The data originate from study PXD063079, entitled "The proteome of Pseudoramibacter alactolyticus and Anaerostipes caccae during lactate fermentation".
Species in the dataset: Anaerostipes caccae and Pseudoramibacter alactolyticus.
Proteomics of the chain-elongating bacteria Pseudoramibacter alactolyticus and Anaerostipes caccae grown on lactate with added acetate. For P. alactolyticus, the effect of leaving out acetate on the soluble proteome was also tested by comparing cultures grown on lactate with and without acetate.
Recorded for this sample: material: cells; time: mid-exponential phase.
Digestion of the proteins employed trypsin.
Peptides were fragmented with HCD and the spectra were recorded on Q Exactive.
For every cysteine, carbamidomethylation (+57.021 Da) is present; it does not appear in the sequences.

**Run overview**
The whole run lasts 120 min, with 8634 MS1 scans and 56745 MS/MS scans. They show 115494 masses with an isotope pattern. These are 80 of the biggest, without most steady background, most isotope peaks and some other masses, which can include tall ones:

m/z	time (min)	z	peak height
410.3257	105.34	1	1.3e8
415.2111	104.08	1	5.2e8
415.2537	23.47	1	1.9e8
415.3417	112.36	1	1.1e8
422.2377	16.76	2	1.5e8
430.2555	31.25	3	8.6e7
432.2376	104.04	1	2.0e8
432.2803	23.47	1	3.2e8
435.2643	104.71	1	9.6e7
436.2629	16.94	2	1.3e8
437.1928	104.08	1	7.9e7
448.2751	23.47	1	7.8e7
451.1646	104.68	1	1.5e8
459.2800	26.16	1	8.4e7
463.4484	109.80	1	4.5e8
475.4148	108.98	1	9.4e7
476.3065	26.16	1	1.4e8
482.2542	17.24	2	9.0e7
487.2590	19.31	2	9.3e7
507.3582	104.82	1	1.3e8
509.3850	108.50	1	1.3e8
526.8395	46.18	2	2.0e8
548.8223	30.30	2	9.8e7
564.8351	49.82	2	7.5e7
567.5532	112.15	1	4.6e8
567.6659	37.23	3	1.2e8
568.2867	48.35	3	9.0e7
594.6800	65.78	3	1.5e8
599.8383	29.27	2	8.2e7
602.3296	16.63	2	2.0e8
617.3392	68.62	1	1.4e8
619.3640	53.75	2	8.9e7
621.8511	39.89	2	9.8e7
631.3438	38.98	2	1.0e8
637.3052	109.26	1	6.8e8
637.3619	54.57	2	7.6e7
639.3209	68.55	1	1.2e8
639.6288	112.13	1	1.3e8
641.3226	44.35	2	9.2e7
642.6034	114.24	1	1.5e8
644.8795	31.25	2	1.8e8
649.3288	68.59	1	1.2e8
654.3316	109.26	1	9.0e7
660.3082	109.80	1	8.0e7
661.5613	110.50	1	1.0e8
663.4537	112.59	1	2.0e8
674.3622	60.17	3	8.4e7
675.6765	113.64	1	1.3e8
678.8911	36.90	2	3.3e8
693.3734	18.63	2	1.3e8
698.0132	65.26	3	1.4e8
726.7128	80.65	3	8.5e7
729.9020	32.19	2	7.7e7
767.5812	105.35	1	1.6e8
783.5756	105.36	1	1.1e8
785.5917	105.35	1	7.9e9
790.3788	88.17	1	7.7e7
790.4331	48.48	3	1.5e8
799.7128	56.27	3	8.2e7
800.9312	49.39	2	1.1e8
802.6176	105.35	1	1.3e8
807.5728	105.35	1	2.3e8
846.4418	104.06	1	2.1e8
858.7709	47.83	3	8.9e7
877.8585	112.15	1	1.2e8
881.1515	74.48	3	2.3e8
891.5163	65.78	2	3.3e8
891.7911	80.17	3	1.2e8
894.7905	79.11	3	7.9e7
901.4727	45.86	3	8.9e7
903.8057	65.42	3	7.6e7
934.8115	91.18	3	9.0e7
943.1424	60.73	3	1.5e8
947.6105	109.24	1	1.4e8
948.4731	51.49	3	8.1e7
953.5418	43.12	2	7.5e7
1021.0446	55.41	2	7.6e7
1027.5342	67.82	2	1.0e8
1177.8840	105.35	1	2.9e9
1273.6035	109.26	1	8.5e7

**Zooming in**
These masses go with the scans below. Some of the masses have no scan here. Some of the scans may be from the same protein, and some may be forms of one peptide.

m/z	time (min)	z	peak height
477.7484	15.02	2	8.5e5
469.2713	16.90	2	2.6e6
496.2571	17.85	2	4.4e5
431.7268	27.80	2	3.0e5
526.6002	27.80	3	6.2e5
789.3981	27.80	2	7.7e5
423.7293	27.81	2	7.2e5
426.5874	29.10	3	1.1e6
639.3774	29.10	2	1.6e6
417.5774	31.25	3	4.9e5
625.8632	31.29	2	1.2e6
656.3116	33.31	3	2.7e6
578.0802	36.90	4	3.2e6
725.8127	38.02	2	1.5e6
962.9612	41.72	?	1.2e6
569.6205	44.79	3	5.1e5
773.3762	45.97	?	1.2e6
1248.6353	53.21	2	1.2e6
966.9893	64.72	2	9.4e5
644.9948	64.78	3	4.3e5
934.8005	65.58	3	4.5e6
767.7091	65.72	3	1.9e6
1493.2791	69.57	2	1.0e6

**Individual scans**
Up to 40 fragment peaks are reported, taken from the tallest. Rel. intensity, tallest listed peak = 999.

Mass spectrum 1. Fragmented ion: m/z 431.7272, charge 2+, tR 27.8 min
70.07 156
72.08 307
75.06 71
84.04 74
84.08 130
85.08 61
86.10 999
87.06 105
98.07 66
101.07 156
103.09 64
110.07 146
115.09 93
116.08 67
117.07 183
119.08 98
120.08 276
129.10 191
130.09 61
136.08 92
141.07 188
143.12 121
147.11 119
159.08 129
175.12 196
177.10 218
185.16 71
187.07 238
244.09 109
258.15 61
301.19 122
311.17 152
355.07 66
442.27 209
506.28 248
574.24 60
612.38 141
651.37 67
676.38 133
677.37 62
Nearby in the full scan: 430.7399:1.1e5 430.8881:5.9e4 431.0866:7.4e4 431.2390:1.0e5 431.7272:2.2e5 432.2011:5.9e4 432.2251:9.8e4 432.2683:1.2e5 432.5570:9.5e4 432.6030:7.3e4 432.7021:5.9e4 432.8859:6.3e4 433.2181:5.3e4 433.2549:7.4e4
Explained peaks:
m/z 86.10: imm(L/I)
m/z 159.08: a2
m/z 175.12: y1
m/z 187.07: b2
m/z 244.09: b3
m/z 442.27: y4-CH4SO
m/z 506.28: y4
m/z 612.38: y6-CH4SO
m/z 676.38: y6
First choice: ADGLAM(+15.99)LR - 95%
Source protein: SPFH/Band 7/PHB domain protein (HMP0721_1472, E6MHI7)

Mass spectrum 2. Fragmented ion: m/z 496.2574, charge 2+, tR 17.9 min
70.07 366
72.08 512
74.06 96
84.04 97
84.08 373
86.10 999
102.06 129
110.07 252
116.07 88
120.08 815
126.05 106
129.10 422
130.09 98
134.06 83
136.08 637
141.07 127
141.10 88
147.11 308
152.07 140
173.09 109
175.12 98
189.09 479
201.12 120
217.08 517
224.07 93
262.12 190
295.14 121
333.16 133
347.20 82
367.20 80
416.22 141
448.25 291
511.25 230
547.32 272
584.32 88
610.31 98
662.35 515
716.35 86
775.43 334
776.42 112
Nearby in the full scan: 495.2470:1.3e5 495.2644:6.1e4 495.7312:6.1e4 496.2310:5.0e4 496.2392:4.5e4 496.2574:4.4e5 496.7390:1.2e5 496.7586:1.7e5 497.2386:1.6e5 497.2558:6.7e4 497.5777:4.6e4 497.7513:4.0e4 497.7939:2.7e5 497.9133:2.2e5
Explained peaks:
m/z 72.08: imm(V)
m/z 74.06: imm(T)
m/z 84.04: imm(E-H2O)
m/z 86.10: imm(L/I)
m/z 102.06: imm(E)
m/z 173.09: int. TA
m/z 175.12: y1
m/z 189.09: a2
m/z 201.12: int. VT
m/z 217.08: b2
m/z 347.20: y3
m/z 448.25: y4
m/z 547.32: y5
m/z 662.35: y6
m/z 716.35: b7
m/z 775.43: y7
First choice: SEIDVTATR - 99%
Source protein: Large-conductance mechanosensitive channel (mscL, E6MIP5)

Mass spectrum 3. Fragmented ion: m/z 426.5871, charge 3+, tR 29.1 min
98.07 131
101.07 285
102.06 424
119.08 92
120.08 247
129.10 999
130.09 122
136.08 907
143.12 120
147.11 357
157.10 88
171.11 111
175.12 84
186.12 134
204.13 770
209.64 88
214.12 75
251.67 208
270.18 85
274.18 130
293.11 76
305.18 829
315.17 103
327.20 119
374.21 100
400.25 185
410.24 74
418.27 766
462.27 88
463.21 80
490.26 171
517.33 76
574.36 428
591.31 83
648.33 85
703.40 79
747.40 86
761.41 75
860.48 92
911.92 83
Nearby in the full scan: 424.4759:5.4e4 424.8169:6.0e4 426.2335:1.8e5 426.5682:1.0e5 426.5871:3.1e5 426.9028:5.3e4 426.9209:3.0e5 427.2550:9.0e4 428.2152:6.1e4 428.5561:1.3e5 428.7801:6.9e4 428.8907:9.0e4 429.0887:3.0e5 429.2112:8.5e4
Explained peaks:
m/z 102.06: imm(E)
m/z 129.10: y1-H2O
m/z 130.09: y1-NH3
m/z 136.08: imm(Y)
m/z 143.12: int. GL-CO
m/z 147.11: y1
m/z 157.10: int. GV
m/z 171.11: int. GL
m/z 186.12: y2-H2O
m/z 204.13: y2
m/z 209.64: y4++
m/z 270.18: int. GVL
m/z 293.11: int. YE
m/z 305.18: y3
m/z 400.25: y4-H2O
m/z 418.27: y4
m/z 462.27: int. KGLY
m/z 463.21: int. GLYE
m/z 574.36: y6
m/z 703.40: y7
m/z 860.48: b8
First choice: IKGLYEGVLTGK - 99%
Source protein: Glutamate dehydrogenase (HMP0721_0785, E6MFM4)

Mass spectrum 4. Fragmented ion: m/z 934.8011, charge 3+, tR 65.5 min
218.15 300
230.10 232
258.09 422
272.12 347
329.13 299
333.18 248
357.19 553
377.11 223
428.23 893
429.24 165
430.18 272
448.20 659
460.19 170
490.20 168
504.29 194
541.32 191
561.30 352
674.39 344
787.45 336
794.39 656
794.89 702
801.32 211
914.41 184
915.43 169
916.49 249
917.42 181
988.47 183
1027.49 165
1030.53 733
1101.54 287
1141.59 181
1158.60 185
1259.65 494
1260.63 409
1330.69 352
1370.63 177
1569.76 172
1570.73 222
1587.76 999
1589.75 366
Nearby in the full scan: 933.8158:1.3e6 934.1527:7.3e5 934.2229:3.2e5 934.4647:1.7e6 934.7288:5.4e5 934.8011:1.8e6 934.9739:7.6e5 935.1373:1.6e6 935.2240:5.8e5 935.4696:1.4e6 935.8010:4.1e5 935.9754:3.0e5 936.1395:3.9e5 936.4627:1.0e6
Explained peaks:
m/z 218.15: y2
m/z 230.10: int. PC-CO
m/z 258.09: int. PC
m/z 329.13: int. PCA
m/z 333.18: y3
m/z 357.19: b3
m/z 377.11: int. TCD
m/z 428.23: b4
m/z 448.20: y4
m/z 460.19: int. CDLA
m/z 490.20: int. ITCD
m/z 541.32: b5
m/z 561.30: y5
m/z 787.45: y7
m/z 794.39: y14++
m/z 794.89: y14++ isotope
m/z 916.49: y8
m/z 917.42: b8
m/z 1030.53: y9
m/z 1101.54: b10
m/z 1141.59: y10-NH3
m/z 1158.60: y10
m/z 1259.65: y11
m/z 1330.69: y12
m/z 1569.76: y14-H2O
m/z 1570.73: y14-NH3
m/z 1587.76: y14
First choice: GIWAITCDLALPCATQNELLIDDAK at M+1 - 99%
Source protein: Glutamate dehydrogenase (HMP0721_0785, E6MFM4)

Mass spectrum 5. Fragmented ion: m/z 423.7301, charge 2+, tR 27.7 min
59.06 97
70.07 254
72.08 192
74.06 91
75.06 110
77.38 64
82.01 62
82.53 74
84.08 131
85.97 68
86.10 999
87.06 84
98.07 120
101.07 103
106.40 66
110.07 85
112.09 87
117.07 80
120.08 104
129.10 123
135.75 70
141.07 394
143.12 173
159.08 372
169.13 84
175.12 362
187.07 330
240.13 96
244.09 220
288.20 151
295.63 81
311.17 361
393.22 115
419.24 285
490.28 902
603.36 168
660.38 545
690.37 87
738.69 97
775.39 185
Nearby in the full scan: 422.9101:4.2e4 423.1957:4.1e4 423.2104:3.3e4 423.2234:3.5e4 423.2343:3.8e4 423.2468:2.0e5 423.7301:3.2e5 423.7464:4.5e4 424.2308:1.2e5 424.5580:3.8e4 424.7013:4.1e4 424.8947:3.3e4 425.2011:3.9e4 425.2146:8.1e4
Against scan 1, the neutral mass is about 15.99 Da lighter. The peaks in common include scan 1's b2, b3 and y1. Moved by the same mass: that scan's y4 to 490.28, y6 to 660.38.
Explained peaks:
m/z 86.10: imm(L/I)
m/z 112.09: imm(R-NH3)
m/z 159.08: a2
m/z 175.12: y1
m/z 187.07: b2
m/z 244.09: b3
m/z 288.20: y2
m/z 419.24: y3
m/z 490.28: y4
m/z 603.36: y5
m/z 660.38: y6
First choice: ADGLAMLR - 99%
Source protein: SPFH/Band 7/PHB domain protein (HMP0721_1472, E6MHI7)

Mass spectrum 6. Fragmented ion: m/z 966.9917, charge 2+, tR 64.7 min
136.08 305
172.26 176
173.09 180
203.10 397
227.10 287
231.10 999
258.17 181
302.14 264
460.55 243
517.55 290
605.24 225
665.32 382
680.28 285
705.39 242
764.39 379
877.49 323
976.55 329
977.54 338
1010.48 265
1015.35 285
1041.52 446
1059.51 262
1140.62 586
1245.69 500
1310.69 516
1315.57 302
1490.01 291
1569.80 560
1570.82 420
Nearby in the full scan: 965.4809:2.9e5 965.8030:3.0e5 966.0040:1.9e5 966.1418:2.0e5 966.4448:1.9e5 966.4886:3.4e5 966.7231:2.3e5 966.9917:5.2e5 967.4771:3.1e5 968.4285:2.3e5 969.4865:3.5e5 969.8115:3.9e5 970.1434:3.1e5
Explained peaks:
m/z 136.08: imm(Y)
m/z 203.10: a2
m/z 231.10: b2
m/z 302.14: b3
m/z 665.32: y5
m/z 680.28: b7
m/z 764.39: y6
m/z 877.49: y7
m/z 976.55: y8-CH4SO
First choice: TEATGYGLVYIVEEM(+15.99)LK at M+1 - 90%
Source protein: Glutamate dehydrogenase (HMP0721_0785, E6MFM4)

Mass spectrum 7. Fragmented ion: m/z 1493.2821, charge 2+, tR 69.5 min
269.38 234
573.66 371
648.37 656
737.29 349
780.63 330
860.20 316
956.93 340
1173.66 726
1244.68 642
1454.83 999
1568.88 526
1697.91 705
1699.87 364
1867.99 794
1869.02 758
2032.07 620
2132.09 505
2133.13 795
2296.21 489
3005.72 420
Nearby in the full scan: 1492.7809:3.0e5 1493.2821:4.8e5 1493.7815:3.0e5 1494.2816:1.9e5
Explained peaks:
m/z 648.37: y6
m/z 1173.66: y11
m/z 1244.68: y12
m/z 1454.83: y14
m/z 1568.88: y15
m/z 1697.91: y16
m/z 1867.99: y18
m/z 2132.09: y20
First choice: VFDSQLYTYGIENPIAGLQNLSATTLR at M+1 - 90%
Source protein: SPFH/Band 7/PHB domain protein (HMP0721_1472, E6MHI7)

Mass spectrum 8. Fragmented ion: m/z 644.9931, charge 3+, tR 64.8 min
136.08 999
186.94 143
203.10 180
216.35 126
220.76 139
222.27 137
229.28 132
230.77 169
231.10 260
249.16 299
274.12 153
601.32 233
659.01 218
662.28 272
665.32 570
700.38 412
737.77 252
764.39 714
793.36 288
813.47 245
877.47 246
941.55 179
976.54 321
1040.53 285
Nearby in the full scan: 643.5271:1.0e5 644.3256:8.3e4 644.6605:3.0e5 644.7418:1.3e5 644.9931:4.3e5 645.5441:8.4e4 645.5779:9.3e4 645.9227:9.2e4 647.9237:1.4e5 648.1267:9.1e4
Explained peaks:
m/z 136.08: imm(Y)
m/z 203.10: a2
m/z 231.10: b2
m/z 601.32: y5-CH4SO
m/z 662.28: b7-H2O
m/z 665.32: y5
m/z 700.38: y6-CH4SO
m/z 764.39: y6
m/z 793.36: b8
m/z 813.47: y7-CH4SO
m/z 877.47: y7
m/z 1040.53: y8
First choice: TEATGYGLVYIVEEM(+15.99)LK at M+1 - 90%
Source protein: Glutamate dehydrogenase (HMP0721_0785, E6MFM4)

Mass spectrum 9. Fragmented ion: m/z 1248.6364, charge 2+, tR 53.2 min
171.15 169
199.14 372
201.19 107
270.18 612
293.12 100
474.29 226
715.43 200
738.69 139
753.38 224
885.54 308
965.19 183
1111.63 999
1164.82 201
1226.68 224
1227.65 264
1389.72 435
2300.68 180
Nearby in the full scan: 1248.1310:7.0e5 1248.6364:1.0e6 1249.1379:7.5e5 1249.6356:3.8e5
Explained peaks:
m/z 171.15: a2
m/z 199.14: b2
m/z 270.18: b3
m/z 474.29: y4
m/z 715.43: y6
m/z 885.54: y8
m/z 1111.63: y10
m/z 1389.72: y12
First choice: VVALSDSN(+0.98)GYVYDPEGIQLDIVK at M+1 - 85% / VVALSDSNGYVYDPEGIQLDIVK at M+2 - 5%
Source protein: Glutamate dehydrogenase (HMP0721_0785, E6MFM4)

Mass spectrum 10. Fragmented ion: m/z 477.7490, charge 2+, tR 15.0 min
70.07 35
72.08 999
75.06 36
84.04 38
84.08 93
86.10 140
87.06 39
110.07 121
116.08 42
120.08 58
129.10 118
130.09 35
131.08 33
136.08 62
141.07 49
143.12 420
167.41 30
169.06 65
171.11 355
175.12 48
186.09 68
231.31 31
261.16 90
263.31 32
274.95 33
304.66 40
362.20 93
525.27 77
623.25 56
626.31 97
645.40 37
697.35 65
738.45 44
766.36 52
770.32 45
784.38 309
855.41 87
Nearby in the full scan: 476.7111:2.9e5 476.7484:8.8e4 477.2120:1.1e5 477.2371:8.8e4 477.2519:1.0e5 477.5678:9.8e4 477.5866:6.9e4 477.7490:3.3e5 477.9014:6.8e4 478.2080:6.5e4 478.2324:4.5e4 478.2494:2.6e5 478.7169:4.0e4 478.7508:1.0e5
Explained peaks:
m/z 72.08: imm(V)
m/z 84.08: imm(K-NH3)
m/z 129.10: y1-H2O
m/z 130.09: y1-NH3
m/z 136.08: imm(Y)
m/z 143.12: a2
m/z 171.11: b2
m/z 261.16: y3
m/z 304.66: y6-H2O++
m/z 362.20: y4
m/z 525.27: y5
m/z 626.31: y6
m/z 697.35: y7
m/z 766.36: y8-H2O
m/z 784.38: y8
m/z 855.41: y9
First choice: VASATYTGGK - 99%
Source protein: Glutamate dehydrogenase (HMP0721_0785, E6MFM4)

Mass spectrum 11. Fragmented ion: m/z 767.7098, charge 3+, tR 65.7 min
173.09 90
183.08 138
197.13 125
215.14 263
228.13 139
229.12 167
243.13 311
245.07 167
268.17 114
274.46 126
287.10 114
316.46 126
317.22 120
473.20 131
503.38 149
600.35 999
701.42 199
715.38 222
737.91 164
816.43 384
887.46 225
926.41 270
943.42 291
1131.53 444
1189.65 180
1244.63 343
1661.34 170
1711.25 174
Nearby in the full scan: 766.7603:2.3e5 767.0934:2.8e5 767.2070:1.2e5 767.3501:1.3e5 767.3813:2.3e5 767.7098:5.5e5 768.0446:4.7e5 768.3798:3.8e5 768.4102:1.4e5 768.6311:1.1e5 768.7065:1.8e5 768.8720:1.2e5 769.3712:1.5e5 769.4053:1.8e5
Explained peaks:
m/z 173.09: a2
m/z 183.08: b2-H2O
m/z 229.12: int. IN(+0.98)
m/z 317.22: y3
m/z 600.35: y5
m/z 715.38: y6
m/z 816.43: y7
m/z 887.46: y8
m/z 926.41: b9-H2O
m/z 1131.53: y10
m/z 1244.63: y11
First choice: EAIN(+0.98)GQMQAILDEATDPWGIK - 70% / EAINGQMQAILDEATDPWGIK at M+1 - 10%
Source protein: SPFH/Band 7/PHB domain protein (HMP0721_1472, E6MHI7)

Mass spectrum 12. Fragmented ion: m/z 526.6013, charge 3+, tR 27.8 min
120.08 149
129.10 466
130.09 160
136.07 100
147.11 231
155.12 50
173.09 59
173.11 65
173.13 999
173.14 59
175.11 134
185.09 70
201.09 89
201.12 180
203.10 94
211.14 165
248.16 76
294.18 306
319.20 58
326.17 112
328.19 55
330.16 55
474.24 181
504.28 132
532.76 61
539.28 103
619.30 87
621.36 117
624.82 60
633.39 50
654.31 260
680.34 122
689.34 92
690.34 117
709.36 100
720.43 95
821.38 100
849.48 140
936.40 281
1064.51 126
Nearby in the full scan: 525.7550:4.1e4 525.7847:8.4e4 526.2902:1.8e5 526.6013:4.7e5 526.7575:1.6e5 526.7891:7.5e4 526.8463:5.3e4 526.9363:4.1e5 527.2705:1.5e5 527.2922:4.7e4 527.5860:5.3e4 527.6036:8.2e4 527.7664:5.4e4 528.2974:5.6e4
Explained peaks:
m/z 129.10: y1-H2O
m/z 130.09: y1-NH3
m/z 147.11: y1
m/z 173.09: int. AT
m/z 173.13: a2
m/z 201.09: int. EA
m/z 201.12: b2
m/z 248.16: y2
m/z 319.20: y3
m/z 330.16: b3
m/z 504.28: y5
m/z 532.76: y10++
m/z 619.30: y6
m/z 624.82: y12++
m/z 680.34: y13-H2O++
m/z 689.34: y13++
m/z 690.34: y7
m/z 821.38: y8
m/z 936.40: y9
m/z 1064.51: y10
First choice: SIEALKDMADGQATK - 99%
Source protein: SPFH/Band 7/PHB domain protein (HMP0721_1472, E6MHI7)

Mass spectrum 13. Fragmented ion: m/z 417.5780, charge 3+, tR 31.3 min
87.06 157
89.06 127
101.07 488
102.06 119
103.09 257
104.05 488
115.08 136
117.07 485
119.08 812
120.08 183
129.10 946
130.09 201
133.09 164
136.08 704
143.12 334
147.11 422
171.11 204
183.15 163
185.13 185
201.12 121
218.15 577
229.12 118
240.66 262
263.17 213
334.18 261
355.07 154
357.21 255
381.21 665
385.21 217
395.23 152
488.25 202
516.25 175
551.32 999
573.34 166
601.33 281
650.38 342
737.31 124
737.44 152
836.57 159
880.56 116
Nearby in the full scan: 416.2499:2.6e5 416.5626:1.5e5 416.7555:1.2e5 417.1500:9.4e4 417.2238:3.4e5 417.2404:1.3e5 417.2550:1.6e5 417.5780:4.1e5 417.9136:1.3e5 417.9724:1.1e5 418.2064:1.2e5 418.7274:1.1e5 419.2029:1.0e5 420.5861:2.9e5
Explained peaks:
m/z 104.05: imm(M)
m/z 129.10: y1-H2O
m/z 130.09: y1-NH3
m/z 136.08: imm(Y)
m/z 143.12: int. GI-CO
m/z 147.11: y1
m/z 171.11: int. GI
m/z 201.12: y2-NH3
m/z 218.15: y2
m/z 229.12: int. DI
m/z 334.18: int. GIY
m/z 357.21: b3
m/z 381.21: y3
m/z 488.25: int. KDIM
m/z 551.32: y5
m/z 650.38: y6
First choice: LKDIMVGIYAK - 98%
Source protein: Glutamate dehydrogenase (HMP0721_0785, E6MFM4)

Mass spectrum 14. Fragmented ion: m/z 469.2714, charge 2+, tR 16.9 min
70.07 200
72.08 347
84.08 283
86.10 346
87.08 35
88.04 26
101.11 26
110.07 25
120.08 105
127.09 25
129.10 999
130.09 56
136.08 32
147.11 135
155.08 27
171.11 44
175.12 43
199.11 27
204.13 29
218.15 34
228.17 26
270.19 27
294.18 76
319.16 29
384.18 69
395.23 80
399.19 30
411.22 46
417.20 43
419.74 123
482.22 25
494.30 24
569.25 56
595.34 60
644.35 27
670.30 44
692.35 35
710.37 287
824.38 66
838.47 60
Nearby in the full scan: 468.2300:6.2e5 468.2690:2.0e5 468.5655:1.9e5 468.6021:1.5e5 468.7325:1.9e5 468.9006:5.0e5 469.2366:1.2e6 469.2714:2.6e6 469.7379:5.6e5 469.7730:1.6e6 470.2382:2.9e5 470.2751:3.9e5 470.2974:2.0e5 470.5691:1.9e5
Explained peaks:
m/z 72.08: imm(V)
m/z 84.08: imm(K-NH3)
m/z 88.04: imm(D)
m/z 101.11: imm(K)
m/z 120.08: imm(F)
m/z 129.10: y1-H2O
m/z 130.09: y1-NH3
m/z 147.11: y1
m/z 228.17: b2
m/z 294.18: y2
m/z 395.23: y3
m/z 411.22: y7-NH3++
m/z 417.20: int. DTVT
m/z 419.74: y7++
m/z 494.30: y4
m/z 595.34: y5
m/z 644.35: b6
m/z 692.35: y6-H2O
m/z 710.37: y6
m/z 838.47: y7
First choice: VKDTVTFK - 99%
Source protein: Small ribosomal subunit protein uS17 (rpsQ, E6MHL7)

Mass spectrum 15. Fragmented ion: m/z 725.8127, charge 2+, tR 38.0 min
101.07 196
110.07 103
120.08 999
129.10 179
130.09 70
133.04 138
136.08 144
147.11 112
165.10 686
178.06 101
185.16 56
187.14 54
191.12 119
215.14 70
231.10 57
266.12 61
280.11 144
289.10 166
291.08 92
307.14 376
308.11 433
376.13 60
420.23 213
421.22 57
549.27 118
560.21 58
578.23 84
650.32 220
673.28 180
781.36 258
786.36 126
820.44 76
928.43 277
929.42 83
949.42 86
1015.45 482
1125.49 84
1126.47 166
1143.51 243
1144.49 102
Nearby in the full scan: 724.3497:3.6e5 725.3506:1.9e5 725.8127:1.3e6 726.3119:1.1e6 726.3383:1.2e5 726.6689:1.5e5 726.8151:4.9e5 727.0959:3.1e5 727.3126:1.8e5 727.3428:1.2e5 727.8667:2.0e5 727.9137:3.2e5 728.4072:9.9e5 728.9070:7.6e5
Explained peaks:
m/z 101.07: imm(Q)
m/z 120.08: imm(F)
m/z 129.10: y1-H2O
m/z 130.09: y1-NH3
m/z 133.04: imm(C(cam))
m/z 147.11: y1
m/z 231.10: int. TE
m/z 280.11: a2
m/z 289.10: int. CQ
m/z 307.14: y2
m/z 308.11: b2
m/z 376.13: int. CQS
m/z 420.23: y3
m/z 549.27: y4
m/z 650.32: y5
m/z 781.36: y6
m/z 928.43: y7
m/z 1015.45: y8
m/z 1125.49: y9-H2O
m/z 1126.47: b9-H2O
m/z 1143.51: y9
m/z 1144.49: b9
First choice: FCQSFMTELCK - 99%
Source protein: Glutamate dehydrogenase (HMP0721_0785, E6MFM4)

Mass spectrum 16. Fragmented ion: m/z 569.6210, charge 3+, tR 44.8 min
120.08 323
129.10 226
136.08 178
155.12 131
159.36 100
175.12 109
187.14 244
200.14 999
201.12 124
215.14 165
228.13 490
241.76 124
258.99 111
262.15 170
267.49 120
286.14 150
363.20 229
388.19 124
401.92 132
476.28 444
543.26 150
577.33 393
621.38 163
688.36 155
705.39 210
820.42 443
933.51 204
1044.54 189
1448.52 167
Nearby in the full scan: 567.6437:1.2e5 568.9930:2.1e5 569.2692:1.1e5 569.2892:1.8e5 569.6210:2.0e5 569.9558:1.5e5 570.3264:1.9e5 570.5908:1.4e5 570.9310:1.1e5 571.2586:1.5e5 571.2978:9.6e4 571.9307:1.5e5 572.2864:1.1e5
Explained peaks:
m/z 175.12: y1
m/z 187.14: int. TL-CO
m/z 200.14: a2
m/z 215.14: int. TL
m/z 228.13: b2
m/z 262.15: y2
m/z 286.14: int. IGD
m/z 363.20: y3
m/z 476.28: y4
m/z 577.33: y5
m/z 688.36: y6-NH3
m/z 705.39: y6
m/z 820.42: y7
m/z 1044.54: y9-H2O
First choice: NIIGDMELDQTLTSR at M+1 - 99%
Source protein: SPFH/Band 7/PHB domain protein (HMP0721_1472, E6MHI7)

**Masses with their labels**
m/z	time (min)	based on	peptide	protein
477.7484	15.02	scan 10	VASATYTGGK	Glutamate dehydrogenase (E6MFM4)
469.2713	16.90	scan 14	VKDTVTFK	rpsQ
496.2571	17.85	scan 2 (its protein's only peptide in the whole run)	SEIDVTATR	mscL (rests on one peptide)
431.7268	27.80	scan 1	ADGLAM(+15.99)LR	SPFH/Band 7/PHB domain protein (E6MHI7)
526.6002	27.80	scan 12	SIEALKDMADGQATK	SPFH/Band 7/PHB domain protein (E6MHI7)
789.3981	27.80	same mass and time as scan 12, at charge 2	SIEALKDMADGQATK	SPFH/Band 7/PHB domain protein (E6MHI7)
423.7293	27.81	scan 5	ADGLAMLR	SPFH/Band 7/PHB domain protein (E6MHI7)
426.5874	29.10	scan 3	IKGLYEGVLTGK	Glutamate dehydrogenase (E6MFM4)
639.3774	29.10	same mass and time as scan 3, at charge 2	IKGLYEGVLTGK	Glutamate dehydrogenase (E6MFM4)
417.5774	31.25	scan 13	LKDIMVGIYAK	Glutamate dehydrogenase (E6MFM4)
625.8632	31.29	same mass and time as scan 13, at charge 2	LKDIMVGIYAK	Glutamate dehydrogenase (E6MFM4)
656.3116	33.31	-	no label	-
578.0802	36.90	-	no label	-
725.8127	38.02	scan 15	FCQSFMTELCK	Glutamate dehydrogenase (E6MFM4)
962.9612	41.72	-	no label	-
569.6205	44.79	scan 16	NIIGDMELDQTLTSR at M+1	SPFH/Band 7/PHB domain protein (E6MHI7)
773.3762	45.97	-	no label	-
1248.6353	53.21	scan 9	VVALSDSN(+0.98)GYVYDPEGIQLDIVK at M+1	Glutamate dehydrogenase (E6MFM4)
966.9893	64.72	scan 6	TEATGYGLVYIVEEM(+15.99)LK at M+1	Glutamate dehydrogenase (E6MFM4)
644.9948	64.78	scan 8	TEATGYGLVYIVEEM(+15.99)LK at M+1	Glutamate dehydrogenase (E6MFM4)
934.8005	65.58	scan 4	GIWAITCDLALPCATQNELLIDDAK at M+1	Glutamate dehydrogenase (E6MFM4)
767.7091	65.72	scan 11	EAIN(+0.98)GQMQAILDEATDPWGIK (uncertain)	SPFH/Band 7/PHB domain protein (E6MHI7)
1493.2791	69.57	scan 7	VFDSQLYTYGIENPIAGLQNLSATTLR at M+1	SPFH/Band 7/PHB domain protein (E6MHI7)

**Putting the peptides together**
- Scans 1, 5, 7, 11, 12 and 16: 5 peptides of SPFH/Band 7/PHB domain protein (HMP0721_1472, E6MHI7). These scans cover residues 89-151, 235-242 and 255-269 of its 311 residues.
- Scans 3, 4, 6, 8, 9, 10, 13 and 15: 7 peptides of Glutamate dehydrogenase (HMP0721_0785, E6MFM4). These scans cover residues 144-154, 184-195, 206-222, 256-278, 295-329 and 398-408 of its 444 residues.